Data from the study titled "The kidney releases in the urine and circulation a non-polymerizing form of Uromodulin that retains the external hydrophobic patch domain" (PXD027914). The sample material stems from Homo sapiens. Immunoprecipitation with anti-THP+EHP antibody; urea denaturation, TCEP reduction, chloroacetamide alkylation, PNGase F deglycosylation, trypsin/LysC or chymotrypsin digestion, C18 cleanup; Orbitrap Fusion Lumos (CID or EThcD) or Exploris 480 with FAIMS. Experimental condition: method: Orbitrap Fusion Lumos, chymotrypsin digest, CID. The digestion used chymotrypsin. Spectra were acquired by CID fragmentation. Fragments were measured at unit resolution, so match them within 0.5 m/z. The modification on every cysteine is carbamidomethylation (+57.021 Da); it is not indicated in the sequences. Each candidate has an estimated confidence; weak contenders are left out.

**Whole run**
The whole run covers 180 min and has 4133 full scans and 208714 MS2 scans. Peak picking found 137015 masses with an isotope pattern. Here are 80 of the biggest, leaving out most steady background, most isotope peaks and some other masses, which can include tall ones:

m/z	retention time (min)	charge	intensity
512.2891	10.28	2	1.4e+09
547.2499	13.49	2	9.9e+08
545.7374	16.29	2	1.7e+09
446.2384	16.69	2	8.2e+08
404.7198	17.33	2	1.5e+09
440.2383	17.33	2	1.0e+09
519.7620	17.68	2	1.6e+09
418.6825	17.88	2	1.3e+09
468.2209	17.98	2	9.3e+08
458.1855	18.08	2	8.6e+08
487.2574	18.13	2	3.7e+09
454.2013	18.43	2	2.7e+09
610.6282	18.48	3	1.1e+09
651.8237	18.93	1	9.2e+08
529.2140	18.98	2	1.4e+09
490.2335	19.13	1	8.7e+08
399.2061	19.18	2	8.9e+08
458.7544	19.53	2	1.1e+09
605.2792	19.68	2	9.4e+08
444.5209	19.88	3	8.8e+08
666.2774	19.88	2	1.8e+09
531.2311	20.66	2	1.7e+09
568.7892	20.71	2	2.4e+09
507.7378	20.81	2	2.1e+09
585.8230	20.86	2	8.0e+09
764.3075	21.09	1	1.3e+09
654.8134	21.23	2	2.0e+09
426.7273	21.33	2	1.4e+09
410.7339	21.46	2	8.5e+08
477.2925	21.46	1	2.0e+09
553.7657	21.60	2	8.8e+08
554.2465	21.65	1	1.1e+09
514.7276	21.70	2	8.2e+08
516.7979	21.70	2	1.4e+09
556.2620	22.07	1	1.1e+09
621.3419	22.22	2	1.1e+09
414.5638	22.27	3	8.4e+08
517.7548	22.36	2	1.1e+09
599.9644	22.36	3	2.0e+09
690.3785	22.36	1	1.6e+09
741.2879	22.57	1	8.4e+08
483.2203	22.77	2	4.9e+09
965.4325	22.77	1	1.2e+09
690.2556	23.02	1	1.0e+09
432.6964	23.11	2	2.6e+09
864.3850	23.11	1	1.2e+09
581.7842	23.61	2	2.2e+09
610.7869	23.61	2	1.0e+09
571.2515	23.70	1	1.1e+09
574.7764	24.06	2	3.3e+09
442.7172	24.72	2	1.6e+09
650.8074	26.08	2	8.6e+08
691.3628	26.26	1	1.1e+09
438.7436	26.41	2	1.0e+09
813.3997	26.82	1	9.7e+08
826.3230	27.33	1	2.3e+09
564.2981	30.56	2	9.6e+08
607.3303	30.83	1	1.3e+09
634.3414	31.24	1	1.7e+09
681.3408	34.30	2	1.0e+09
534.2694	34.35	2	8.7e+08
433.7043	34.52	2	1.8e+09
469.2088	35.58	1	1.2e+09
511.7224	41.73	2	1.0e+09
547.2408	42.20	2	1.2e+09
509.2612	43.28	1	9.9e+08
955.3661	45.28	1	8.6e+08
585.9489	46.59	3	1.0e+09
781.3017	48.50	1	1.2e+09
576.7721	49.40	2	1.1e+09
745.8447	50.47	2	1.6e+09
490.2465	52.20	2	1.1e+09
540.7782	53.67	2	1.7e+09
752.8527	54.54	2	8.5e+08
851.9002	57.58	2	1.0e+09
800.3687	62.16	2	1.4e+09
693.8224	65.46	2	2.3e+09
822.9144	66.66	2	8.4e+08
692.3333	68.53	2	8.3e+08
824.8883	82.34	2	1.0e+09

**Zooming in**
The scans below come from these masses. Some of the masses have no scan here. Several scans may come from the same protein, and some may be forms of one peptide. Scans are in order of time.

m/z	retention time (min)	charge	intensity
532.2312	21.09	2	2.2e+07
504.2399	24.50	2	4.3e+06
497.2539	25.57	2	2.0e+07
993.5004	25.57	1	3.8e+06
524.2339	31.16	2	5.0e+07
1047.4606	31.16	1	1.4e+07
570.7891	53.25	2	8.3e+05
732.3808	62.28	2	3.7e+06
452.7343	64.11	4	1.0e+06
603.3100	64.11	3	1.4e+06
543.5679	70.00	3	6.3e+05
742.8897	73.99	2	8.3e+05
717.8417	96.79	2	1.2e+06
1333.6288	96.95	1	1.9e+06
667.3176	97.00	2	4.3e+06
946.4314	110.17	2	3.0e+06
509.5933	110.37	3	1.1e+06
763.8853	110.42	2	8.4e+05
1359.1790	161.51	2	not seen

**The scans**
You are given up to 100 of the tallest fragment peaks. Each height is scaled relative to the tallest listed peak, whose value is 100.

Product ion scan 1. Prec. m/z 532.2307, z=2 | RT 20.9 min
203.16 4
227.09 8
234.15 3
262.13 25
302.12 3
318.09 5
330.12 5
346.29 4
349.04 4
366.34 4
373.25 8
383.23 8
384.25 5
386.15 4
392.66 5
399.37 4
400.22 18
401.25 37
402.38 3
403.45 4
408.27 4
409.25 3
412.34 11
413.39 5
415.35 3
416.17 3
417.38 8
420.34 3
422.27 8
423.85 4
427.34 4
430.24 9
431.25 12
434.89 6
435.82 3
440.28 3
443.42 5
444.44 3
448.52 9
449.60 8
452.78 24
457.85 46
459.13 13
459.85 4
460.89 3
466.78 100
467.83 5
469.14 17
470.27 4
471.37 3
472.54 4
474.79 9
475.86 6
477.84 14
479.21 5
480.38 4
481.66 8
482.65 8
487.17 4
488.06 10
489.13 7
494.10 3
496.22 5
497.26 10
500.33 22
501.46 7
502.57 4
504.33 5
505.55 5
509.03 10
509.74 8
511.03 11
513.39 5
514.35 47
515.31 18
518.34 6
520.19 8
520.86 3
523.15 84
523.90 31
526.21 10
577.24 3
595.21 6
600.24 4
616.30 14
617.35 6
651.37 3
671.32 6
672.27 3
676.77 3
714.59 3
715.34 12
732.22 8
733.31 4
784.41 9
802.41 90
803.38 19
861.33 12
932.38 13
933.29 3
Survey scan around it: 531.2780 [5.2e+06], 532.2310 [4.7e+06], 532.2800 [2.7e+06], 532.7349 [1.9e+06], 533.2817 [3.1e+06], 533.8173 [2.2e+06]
Matched peaks: y2 203.16; y4 469.14; y5 616.30; y6 715.34; y7 802.41; y8++ 481.66; b2 262.13; b3 349.04; b5 595.21; b6 732.22; b7 861.33; b8 932.38; b8++ 466.78; y7-H2O 784.41; b4-H2O 430.24; b5-H2O 577.24; a2 234.15; precursor-H2O++ 523.15; y4 iso1 470.27; y5 iso1 617.35; b6 iso1 733.31; y7 iso1 803.38; b8 iso1 933.29
Suggested sequence: TCSVM[Oxidation]HEAL 0.99

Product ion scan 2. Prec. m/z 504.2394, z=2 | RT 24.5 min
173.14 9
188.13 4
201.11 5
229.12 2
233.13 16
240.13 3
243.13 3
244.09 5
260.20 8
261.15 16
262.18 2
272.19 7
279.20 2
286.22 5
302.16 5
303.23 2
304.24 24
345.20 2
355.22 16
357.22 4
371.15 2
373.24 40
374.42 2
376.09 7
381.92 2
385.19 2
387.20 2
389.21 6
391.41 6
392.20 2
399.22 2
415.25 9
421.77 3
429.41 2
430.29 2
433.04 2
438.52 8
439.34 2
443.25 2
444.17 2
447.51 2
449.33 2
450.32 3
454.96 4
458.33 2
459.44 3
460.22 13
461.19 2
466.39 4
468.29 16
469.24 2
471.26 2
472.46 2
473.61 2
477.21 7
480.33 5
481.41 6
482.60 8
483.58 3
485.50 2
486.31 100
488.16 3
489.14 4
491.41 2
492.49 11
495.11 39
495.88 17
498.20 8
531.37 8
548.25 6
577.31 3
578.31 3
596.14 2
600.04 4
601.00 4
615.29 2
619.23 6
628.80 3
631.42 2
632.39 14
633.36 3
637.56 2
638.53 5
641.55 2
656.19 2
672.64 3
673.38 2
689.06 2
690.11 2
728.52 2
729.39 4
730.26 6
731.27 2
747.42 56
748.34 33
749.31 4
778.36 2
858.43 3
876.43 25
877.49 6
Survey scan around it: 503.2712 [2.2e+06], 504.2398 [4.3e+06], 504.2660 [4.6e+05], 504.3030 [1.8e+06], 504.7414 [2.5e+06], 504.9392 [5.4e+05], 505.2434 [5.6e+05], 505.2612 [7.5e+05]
Matched peaks: y2 260.20; y3 389.21; y4 460.22; y5 531.37; y6 632.39; y7 747.42; b2 261.15; b3 376.09; b4 477.21; b5 548.25; b6 619.23; y4-NH3 443.25; y7-H2O 729.39; b7-H2O 730.26; a2 233.13; y8 or b8 876.43; precursor-H2O++ 495.11; y4 iso1 461.19; y6 iso1 633.36; b7-H2O iso1 731.27
Suggested sequence: MEDTAAEKL 0.99

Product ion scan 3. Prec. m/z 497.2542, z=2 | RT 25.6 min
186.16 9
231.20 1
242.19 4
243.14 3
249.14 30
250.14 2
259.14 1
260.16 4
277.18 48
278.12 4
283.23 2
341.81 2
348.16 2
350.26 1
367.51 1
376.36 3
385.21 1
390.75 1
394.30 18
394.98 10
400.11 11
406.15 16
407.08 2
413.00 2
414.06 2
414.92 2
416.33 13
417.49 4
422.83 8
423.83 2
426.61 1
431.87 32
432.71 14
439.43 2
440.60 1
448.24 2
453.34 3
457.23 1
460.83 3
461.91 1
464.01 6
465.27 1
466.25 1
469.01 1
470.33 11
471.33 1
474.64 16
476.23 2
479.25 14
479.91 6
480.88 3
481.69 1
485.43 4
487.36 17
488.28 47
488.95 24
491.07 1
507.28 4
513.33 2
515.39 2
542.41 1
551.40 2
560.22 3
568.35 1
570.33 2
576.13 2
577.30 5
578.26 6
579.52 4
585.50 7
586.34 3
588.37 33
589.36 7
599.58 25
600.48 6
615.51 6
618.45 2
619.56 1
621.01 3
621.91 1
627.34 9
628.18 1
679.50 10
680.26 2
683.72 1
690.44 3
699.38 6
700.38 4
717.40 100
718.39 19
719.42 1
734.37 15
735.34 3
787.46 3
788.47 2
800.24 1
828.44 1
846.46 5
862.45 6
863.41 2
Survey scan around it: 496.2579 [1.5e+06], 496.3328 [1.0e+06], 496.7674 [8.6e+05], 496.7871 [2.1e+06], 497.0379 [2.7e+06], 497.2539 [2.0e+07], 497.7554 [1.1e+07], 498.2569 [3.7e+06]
Matched peaks: y2 260.16; y3 416.33; y4 487.36; y5 588.37; y6 717.40; y7 846.46; b2 277.18; b3 406.15; b4 507.28; b5 578.26; b6 734.37; b7 862.45; b7++ 431.87; y2-H2O 242.19; y4-NH3 470.33; y6-H2O 699.38; b5-H2O 560.22; a2 249.14; a4 479.25; precursor-H2O++ 488.28; b3 iso1 407.08; y3 iso1 417.49; y4-NH3 iso1 471.33; y5 iso1 589.36; y6 iso1 718.39; b6 iso1 735.34; b7 iso1 863.41
Suggested sequence: FEETARQL 0.99

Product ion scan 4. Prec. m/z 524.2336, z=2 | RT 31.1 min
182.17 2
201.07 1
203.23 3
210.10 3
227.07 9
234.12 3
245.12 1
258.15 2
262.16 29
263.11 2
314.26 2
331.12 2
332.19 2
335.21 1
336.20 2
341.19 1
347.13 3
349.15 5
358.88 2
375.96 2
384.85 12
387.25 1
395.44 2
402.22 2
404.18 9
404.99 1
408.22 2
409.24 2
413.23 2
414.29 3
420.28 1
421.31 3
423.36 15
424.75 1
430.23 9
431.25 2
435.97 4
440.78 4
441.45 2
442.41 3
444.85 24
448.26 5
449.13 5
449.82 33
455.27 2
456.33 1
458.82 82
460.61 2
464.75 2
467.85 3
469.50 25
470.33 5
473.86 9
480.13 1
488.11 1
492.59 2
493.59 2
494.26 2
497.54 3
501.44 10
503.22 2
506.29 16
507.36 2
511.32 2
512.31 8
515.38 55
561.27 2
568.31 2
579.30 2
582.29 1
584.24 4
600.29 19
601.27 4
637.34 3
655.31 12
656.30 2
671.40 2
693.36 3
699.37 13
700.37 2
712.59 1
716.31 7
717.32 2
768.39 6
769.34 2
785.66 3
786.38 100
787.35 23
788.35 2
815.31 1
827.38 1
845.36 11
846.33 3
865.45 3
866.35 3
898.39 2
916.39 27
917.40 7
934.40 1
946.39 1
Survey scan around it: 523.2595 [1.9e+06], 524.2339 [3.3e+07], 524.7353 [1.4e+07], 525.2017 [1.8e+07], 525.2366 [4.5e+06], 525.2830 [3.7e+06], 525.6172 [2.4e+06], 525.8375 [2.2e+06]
Relative to scan 1, the neutral mass is about 15.99 Da lighter. Recurring here: that scan's b2, b3 and y2. Shifted by that mass, divided by the ion's charge: that scan's b5 to 579.30, b6 to 716.31, b7 to 845.36, b8 to 916.39, b8++ to 458.82.
Matched peaks: y2 203.23; y5 600.29; y6 699.37; y7 786.38; y8++ 473.86; b2 262.16; b3 349.15; b4 448.26; b5 579.30; b6 716.31; b7 845.36; b7++ 423.36; b8 916.39; b8++ 458.82; y7-H2O 768.39; y7-H2O++ 384.85; b3-H2O 331.12; b4-H2O 430.23; b5-H2O 561.27; b8-H2O++ 449.82; a2 234.12; precursor-H2O++ 515.38; b4-H2O iso1 431.25; y5 iso1 601.27; y6 iso1 700.37; b6 iso1 717.32; y7-H2O iso1 769.34; y7 iso1 787.35; b7 iso1 846.33; b8 iso1 917.40
Suggested sequence: TCSVMHEAL 0.99

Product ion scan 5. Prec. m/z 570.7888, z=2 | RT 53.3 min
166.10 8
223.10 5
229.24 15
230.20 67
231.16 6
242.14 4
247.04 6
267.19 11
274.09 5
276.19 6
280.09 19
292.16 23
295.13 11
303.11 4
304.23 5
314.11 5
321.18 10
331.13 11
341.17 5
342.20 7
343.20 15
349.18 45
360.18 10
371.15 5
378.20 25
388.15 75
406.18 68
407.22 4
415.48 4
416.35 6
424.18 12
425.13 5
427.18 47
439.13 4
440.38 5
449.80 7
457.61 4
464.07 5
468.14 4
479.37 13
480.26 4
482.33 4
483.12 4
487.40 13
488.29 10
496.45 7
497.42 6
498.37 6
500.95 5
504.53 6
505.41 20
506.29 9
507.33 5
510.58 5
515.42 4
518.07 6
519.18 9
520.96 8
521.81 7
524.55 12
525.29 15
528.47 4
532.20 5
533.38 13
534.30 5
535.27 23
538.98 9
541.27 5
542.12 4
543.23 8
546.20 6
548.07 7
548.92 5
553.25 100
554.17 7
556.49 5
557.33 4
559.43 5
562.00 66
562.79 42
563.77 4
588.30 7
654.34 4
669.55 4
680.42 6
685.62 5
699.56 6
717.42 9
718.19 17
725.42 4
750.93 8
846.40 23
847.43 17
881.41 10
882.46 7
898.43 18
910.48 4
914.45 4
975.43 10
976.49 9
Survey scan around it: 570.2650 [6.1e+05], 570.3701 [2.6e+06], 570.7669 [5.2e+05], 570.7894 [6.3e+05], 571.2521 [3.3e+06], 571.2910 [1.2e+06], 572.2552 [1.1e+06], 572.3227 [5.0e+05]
Compared with scan 3, the neutral mass is about 147.07 Da heavier. The peaks in common include scan 3's y3, y4, y5, y6 and y7. Shifted by that mass: that scan's b2 to 424.18 (b3 here), b3 to 553.25 (b4 here), b4 to 654.34 (b5 here), b5 to 725.42 (b6 here), b6 to 881.41 (b7 here).
Matched peaks: y3 416.35; y4 487.40; y5 588.30; y6 717.42; y7 846.40; b2 295.13; b3 424.18; b4 553.25; b5 654.34; b6 725.42; b7 881.41; b8++ 505.41; y2-H2O 242.14; y8-H2O 975.43; b3-H2O 406.18; b4-H2O 535.27; a2 267.19; precursor-H2O++ 562.00; b3-H2O iso1 407.22; b3 iso1 425.13; b4 iso1 554.17
Suggested sequence: FFEETARQL 0.99

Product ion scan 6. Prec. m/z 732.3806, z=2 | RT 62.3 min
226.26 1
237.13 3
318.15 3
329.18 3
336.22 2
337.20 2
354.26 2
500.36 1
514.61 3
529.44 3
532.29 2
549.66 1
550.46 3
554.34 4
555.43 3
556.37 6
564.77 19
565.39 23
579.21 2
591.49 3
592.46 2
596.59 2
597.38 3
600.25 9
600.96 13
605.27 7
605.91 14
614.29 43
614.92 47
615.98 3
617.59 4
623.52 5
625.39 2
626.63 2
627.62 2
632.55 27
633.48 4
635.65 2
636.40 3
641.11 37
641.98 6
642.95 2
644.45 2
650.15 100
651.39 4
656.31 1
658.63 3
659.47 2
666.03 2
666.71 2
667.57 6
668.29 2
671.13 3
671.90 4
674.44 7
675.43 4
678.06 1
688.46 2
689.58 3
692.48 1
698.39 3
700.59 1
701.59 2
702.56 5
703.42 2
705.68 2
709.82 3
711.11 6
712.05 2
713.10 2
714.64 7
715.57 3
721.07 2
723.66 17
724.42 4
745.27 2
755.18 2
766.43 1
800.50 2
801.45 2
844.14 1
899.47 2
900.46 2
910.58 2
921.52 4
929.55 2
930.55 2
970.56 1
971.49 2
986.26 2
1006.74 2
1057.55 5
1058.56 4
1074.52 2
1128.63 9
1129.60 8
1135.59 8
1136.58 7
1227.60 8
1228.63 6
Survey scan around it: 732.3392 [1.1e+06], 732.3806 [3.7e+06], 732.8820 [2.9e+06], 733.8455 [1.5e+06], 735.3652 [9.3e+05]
Matched peaks: y2 237.13; y3 336.22; y7 698.39; y9 910.58; y11 1135.59; y12++ 632.55; b3 329.18; b5 554.34; b8 929.55; b10 1057.55; b11 1128.63; b11++ 564.77; b12 1227.60; b12++ 614.29; b13++ 650.15; y3-H2O 318.15; b13-H2O++ 641.11; precursor-H2O++ 723.66; b8 iso1 930.55; b10 iso1 1058.56; y11 iso1 1136.58; b12 iso1 1228.63
Suggested sequence: TVQPKPDYGAAVAF 0.99

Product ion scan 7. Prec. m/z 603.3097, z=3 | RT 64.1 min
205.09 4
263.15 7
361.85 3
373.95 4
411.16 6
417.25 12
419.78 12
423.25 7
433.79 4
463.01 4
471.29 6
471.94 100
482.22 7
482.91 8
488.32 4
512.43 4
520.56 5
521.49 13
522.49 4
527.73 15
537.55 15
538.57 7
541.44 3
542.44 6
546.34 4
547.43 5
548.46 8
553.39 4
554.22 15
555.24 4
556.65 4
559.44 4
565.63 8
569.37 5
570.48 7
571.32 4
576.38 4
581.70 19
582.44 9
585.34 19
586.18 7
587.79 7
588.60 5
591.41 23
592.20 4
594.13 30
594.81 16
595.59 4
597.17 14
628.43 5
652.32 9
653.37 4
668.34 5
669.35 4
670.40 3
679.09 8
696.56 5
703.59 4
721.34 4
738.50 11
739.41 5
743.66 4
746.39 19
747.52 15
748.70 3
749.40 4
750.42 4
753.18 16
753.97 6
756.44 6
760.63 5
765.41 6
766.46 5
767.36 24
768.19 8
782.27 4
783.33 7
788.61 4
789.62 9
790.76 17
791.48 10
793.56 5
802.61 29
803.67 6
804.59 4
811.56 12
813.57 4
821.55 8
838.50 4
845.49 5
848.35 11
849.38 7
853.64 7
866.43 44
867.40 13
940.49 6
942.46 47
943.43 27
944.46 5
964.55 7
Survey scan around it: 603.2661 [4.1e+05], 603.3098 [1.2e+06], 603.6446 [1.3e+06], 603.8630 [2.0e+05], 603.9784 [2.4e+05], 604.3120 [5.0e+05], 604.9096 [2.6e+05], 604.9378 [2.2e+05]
Matched peaks: y1 205.09; y3 471.29; y5 746.39; y6 845.49; y7 942.46; y7++ 471.94; y8++ 521.49; y11++ 679.09; y13++ 790.76; y13+++ 527.73; b5 553.39; b6 668.34; b7 767.36; b8 866.43; b14++ 802.61; y12-H2O++ 738.50; y14++ or b8-H2O 848.35; b7 iso1 768.19; b8 iso1 867.40; y7 iso1 943.43
Suggested sequence: LNSHTDVVPVFKEHW 0.99

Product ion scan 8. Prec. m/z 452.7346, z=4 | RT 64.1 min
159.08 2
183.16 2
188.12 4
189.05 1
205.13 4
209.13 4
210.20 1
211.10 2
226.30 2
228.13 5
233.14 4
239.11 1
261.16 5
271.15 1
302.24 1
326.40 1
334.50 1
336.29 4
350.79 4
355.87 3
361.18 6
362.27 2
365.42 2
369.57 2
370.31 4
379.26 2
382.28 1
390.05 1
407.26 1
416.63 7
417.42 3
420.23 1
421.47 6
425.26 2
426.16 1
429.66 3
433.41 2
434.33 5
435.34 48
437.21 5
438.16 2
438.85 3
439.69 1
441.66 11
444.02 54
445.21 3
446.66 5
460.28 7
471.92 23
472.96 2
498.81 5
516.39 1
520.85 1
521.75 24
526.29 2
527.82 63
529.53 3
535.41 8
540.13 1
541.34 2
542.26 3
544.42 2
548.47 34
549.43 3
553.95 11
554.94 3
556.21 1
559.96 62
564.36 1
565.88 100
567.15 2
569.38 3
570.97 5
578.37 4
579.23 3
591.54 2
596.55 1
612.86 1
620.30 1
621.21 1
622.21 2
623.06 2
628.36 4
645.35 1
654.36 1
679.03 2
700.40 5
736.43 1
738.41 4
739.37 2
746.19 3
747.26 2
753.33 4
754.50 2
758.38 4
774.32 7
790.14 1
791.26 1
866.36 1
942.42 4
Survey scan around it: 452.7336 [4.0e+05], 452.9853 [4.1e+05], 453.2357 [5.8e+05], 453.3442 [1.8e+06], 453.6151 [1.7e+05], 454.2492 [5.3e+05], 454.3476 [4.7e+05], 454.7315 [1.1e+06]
The same neutral mass as scan 7, in a different charge state and at about the same time. Recurring here: that scan's y1, y7, y7++ and y13+++.
Matched peaks: y1 205.13; y7 942.42; y7++ 471.92; y9++ 570.97; y10++ 628.36; y13+++ 527.82; y14+++ 565.88; b2 228.13; b4-NH3 435.34; y8++ or y13-H2O+++ 521.75; imm(W) 159.08
Suggested sequence: LNSHTDVVPVFKEHW 0.99

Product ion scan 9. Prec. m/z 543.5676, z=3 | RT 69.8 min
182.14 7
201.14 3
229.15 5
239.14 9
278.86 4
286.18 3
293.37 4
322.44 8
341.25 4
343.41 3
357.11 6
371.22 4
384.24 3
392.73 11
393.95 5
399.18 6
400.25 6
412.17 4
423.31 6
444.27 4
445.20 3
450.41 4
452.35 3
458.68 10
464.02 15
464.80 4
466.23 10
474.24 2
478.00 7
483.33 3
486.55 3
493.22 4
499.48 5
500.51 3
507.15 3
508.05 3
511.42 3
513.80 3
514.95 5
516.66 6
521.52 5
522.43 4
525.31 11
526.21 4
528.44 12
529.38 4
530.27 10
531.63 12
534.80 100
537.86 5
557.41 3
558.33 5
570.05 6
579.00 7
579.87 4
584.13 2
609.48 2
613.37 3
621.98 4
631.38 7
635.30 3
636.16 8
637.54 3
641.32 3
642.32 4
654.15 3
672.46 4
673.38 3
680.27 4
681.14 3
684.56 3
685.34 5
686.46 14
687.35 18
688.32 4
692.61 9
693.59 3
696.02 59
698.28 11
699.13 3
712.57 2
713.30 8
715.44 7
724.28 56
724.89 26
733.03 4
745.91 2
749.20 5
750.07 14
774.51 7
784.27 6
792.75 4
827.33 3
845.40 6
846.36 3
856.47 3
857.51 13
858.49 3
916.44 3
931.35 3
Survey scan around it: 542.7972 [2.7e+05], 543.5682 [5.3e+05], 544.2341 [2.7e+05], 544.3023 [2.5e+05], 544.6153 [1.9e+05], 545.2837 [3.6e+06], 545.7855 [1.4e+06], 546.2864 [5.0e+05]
Matched peaks: y1 182.14; y2 239.14; y6 698.28; y7 845.40; y8 916.44; y8++ 458.68; b6 713.30; b7 784.27; b7++ 392.73; b8 931.35; b8++ 466.23; b9++ 530.27; b12++ 696.02; b13++ 724.28; y6 iso1 699.13; y7 iso1 846.36
Suggested sequence: SHDPFEAFKDSEGY 0.99

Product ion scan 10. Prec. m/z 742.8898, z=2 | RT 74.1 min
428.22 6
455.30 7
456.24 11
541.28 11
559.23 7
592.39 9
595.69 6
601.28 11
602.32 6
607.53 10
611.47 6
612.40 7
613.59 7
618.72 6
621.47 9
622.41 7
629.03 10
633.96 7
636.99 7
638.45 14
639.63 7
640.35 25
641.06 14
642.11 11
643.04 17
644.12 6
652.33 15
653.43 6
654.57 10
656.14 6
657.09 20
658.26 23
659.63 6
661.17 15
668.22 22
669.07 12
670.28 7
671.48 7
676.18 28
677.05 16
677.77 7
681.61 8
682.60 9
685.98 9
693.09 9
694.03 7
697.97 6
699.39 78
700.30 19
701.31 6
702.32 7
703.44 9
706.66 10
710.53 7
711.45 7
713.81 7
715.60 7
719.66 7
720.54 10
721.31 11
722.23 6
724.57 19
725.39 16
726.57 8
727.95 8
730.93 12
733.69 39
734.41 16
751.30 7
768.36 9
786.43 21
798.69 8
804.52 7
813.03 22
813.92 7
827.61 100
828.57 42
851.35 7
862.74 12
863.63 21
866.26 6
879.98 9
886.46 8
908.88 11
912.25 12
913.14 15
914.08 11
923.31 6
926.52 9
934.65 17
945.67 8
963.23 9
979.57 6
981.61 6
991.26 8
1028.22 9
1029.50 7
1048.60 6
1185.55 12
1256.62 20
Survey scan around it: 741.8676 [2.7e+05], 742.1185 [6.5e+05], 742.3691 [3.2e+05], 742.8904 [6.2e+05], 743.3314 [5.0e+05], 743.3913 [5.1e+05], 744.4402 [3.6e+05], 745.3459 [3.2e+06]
Matched peaks: y6 657.09; y8 926.52; y13++ 699.39; b6 559.23; b11 1185.55; b12 1256.62; b6-H2O 541.28; precursor-H2O++ 733.69
Suggested sequence: SAQNASLRDLQ[Deamidated]APL 0.65

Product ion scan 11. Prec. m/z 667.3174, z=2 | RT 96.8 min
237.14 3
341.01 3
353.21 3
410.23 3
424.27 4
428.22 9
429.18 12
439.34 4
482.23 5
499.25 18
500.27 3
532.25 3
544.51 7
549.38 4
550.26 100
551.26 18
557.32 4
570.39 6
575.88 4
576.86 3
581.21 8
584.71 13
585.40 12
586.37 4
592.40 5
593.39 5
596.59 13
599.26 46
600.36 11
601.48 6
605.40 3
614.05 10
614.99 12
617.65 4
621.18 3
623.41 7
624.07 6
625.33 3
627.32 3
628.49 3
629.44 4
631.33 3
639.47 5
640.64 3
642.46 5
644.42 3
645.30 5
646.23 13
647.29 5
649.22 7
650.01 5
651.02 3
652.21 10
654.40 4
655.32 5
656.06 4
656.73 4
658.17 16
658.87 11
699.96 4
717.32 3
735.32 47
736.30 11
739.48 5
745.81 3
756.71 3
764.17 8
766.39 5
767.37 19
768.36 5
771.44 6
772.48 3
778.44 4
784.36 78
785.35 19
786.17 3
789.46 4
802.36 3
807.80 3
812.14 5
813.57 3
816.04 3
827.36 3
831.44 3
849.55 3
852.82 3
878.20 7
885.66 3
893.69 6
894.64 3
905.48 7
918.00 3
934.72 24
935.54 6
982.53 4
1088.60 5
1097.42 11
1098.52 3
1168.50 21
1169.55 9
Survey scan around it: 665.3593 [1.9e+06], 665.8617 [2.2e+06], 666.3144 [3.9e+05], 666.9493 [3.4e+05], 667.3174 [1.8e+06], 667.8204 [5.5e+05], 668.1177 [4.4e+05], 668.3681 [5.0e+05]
Matched peaks: y2 237.14; y5 550.26; y7 735.32; y9 905.48; b4 429.18; b6 599.26; b8 784.36; b10 982.53; b11 1097.42; b12 1168.50; y5-H2O 532.25; y6-H2O 646.23; y7-H2O 717.32; b6-H2O 581.21; b7-H2O 652.21; b8-H2O 766.39; b8-NH3 767.37; precursor-H2O++ 658.17; y5 iso1 551.26; b6 iso1 600.36; y7 iso1 736.30; b8-NH3 iso1 768.36; b8 iso1 785.35; b11 iso1 1098.52; b12 iso1 1169.55
Suggested sequence: ALDEGIANPTDAF 0.99

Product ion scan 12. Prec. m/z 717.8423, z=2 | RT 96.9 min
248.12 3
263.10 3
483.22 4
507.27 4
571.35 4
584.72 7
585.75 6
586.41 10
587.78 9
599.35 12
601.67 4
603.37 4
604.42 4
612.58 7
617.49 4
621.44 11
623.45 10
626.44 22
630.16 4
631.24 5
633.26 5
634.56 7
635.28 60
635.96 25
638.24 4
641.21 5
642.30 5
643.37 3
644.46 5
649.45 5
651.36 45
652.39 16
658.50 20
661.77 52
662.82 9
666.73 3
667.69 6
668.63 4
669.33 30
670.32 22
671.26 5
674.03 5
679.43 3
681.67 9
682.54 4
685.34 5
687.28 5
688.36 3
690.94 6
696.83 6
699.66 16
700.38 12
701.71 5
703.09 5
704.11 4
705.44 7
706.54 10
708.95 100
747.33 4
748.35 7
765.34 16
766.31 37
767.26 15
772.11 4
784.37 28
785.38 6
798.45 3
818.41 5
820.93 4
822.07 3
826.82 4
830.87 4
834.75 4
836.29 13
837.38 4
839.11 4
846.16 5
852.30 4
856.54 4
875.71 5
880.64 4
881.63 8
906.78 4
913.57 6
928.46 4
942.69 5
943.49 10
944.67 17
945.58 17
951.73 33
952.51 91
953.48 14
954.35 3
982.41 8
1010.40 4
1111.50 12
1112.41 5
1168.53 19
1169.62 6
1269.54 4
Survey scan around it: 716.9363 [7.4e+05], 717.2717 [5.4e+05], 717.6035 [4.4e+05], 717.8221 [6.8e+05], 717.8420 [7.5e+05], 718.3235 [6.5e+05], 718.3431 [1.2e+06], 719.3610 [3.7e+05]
Compared with scan 11, the neutral mass is about 101.05 Da heavier. The peaks in common include that scan's b6, b8, b10 and b12. Moved by the same mass: scan 11's y5 to 651.36 (y6 here), y7 to 836.29 (y8 here).
Matched peaks: y6 651.36; y7 765.34; y8 836.29; b6 599.35; b8 784.37; b10 982.41; b12 1168.53; y6-H2O 633.26; y7-H2O 747.33; y7-NH3 748.35; y8-H2O 818.41; b8-H2O 766.31; a6 571.35; a7 642.30; precursor-H2O++ 708.95; y6 iso1 652.39; b8-H2O iso1 767.26; b8 iso1 785.38; y8 iso1 837.38; b12 iso1 1169.62
Suggested sequence: ALDEGIANPTDAFT 0.90

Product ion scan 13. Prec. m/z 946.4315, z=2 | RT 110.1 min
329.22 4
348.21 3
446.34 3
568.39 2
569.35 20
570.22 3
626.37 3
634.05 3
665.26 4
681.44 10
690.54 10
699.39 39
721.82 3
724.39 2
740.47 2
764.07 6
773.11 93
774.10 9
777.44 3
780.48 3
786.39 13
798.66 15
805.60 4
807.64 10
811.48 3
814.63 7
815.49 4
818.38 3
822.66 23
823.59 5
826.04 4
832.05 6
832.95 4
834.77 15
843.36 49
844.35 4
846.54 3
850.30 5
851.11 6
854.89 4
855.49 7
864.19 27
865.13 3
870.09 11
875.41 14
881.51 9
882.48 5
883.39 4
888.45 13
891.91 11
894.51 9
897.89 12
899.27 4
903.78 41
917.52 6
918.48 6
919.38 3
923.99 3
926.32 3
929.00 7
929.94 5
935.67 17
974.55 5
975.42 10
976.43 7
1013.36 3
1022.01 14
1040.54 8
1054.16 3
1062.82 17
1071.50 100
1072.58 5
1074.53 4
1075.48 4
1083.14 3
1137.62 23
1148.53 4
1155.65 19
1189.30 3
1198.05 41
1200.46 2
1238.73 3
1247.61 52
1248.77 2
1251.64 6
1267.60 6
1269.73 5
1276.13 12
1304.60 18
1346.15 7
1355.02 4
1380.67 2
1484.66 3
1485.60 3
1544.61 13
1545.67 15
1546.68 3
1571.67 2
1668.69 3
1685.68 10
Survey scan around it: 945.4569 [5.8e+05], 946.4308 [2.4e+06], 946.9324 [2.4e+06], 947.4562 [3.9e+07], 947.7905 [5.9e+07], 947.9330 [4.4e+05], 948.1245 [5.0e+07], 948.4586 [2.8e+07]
Matched peaks: y9 975.42; y10 1074.53; y14 1544.61; y14++ 773.11; y15++ 822.66; b3 348.21; b7 818.38; b8 917.52; b9 974.55; b14 1484.66; b15++ 807.64; b16++ 864.19; y7-H2O 843.36; b8-H2O 899.27; b10-H2O 1013.36; y9 iso1 976.43; y10 iso1 1075.48; b14 iso1 1485.60; y14 iso1 1545.67
Suggested sequence: TFVPDEEVGGHQGMELF 0.99

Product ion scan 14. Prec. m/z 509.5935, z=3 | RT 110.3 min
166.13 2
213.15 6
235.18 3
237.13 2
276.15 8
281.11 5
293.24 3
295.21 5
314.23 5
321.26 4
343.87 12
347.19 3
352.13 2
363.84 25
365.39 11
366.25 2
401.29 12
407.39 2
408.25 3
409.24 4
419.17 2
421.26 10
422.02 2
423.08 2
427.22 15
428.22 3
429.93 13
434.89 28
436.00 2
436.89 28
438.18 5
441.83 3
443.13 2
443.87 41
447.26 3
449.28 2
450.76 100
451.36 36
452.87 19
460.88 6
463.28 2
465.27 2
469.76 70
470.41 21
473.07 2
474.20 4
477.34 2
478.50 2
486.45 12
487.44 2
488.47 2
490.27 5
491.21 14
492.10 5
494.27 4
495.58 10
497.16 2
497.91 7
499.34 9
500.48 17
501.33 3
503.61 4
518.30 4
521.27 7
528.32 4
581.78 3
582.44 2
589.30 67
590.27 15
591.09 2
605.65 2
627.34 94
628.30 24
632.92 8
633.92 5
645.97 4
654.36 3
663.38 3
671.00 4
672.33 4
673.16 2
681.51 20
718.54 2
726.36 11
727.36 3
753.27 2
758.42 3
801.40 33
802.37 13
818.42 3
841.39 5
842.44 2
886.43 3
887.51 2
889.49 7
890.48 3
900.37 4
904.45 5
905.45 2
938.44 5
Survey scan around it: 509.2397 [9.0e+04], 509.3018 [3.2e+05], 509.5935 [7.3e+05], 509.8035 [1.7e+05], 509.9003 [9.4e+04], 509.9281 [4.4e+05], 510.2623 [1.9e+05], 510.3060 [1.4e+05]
Matched peaks: y1 166.13; y2 237.13; y3 365.39; y5 627.34; y6 726.36; y6++ 363.84; y7 841.39; y7++ 421.26; y8 938.44; y8++ 469.76; y11++ 632.92; b3 419.17; b4 518.30; b5 589.30; b6++ 343.87; b7 801.40; b8 900.37; b8++ 450.76; b10++ 581.78; b12++ 681.51; y3-H2O 347.19; y4-H2O 494.27; b9-H2O++ 499.34; b7++ or b3-H2O 401.29; y3 iso1 366.25; b5 iso1 590.27; y5 iso1 628.30; y6 iso1 727.36; b7 iso1 802.37; y7 iso1 842.44
Suggested sequence: DFRVAPDVDFKAF 0.99

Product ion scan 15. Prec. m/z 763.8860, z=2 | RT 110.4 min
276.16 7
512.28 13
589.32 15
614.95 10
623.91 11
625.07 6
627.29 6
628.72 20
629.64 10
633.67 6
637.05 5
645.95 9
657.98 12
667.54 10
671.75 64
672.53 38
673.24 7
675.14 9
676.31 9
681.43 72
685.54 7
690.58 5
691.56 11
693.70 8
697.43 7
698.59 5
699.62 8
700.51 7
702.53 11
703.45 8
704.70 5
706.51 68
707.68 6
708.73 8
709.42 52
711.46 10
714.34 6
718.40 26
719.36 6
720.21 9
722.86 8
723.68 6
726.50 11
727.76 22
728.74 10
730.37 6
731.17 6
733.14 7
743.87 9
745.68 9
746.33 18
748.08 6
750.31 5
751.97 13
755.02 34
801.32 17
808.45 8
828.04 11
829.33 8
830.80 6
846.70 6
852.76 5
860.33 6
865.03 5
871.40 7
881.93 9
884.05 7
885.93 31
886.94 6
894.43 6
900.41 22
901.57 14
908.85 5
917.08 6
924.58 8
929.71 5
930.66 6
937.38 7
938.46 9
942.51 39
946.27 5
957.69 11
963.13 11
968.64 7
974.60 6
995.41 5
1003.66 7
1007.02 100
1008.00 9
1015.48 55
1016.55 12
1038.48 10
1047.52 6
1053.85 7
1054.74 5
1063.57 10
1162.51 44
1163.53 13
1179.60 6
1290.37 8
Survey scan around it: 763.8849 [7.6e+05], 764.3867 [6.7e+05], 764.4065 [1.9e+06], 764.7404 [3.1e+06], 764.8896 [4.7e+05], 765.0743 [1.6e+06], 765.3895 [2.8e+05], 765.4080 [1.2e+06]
Same neutral mass as scan 14, in a different charge state and at about the same time. Shared peaks include that scan's b5, b7, b8, b12++, y5, y6 and y8.
Matched peaks: y4 512.28; y5 627.29; y6 726.50; y8 938.46; y12++ 706.51; b5 589.32; b7 801.32; b8 900.41; b9 1015.48; b10 1162.51; b11++ 645.95; b12++ 681.43; precursor-H2O++ 755.02; b8 iso1 901.57; b9 iso1 1016.55; b10 iso1 1163.53
Suggested sequence: DFRVAPDVDFKAF 0.99

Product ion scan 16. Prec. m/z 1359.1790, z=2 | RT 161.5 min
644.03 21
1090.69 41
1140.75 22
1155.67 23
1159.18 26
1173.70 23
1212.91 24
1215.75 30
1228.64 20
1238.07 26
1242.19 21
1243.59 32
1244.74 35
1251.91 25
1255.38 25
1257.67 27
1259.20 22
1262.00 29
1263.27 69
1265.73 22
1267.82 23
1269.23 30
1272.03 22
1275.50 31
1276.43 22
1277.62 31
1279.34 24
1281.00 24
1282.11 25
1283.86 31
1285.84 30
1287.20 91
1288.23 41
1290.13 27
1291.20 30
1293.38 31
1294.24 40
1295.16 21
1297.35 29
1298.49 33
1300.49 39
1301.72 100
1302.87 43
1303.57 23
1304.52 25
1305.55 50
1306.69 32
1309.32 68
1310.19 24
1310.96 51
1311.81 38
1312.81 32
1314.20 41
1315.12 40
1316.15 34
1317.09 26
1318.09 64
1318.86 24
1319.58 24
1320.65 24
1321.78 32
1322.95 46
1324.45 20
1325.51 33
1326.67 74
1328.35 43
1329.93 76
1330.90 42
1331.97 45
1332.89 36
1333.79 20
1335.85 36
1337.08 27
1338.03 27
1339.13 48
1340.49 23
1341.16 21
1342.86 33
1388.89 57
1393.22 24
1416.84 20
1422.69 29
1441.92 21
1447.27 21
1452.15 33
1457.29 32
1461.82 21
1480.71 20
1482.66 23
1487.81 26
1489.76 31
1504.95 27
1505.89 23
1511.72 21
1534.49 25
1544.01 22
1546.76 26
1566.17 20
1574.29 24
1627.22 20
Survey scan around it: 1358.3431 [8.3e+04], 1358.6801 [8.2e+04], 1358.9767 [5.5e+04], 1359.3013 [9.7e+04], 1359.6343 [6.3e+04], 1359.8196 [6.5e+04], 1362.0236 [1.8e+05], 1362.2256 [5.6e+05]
Matched peaks: no ion series assigned
Suggested sequence: unidentified

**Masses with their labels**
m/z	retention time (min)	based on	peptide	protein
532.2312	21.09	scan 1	TCSVM[Oxidation]HEAL	-
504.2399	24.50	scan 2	MEDTAAEKL	ACY1
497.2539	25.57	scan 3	FEETARQL	ACY1
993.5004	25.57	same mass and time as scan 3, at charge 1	FEETARQL	ACY1
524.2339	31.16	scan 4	TCSVMHEAL	-
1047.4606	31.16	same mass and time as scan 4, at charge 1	TCSVMHEAL	-
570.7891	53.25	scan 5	FFEETARQL	ACY1
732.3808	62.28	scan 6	TVQPKPDYGAAVAF	ACY1
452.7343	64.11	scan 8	LNSHTDVVPVFKEHW	ACY1
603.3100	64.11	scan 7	LNSHTDVVPVFKEHW	ACY1
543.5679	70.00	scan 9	SHDPFEAFKDSEGY	ACY1
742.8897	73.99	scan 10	SAQNASLRDLQ[Deamidated]APL (uncertain)	CD68, if the peptide is right
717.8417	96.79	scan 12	ALDEGIANPTDAFT	ACY1
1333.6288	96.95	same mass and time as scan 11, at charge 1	ALDEGIANPTDAF	ACY1
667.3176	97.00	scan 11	ALDEGIANPTDAF	ACY1
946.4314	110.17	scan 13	TFVPDEEVGGHQGMELF	ACY1
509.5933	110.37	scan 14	DFRVAPDVDFKAF	ACY1
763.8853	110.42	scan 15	DFRVAPDVDFKAF	ACY1
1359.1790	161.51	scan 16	unknown	-

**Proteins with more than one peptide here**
- Scans 2, 3, 5, 6, 7, 8, 9, 11, 12, 13, 14 and 15: 10 peptides of Aminoacylase-1 (ACY1, Q03154). These scans cover residues 24-45, 77-105, 142-158, 172-185, 211-219 and 274-286 of its 408 residues.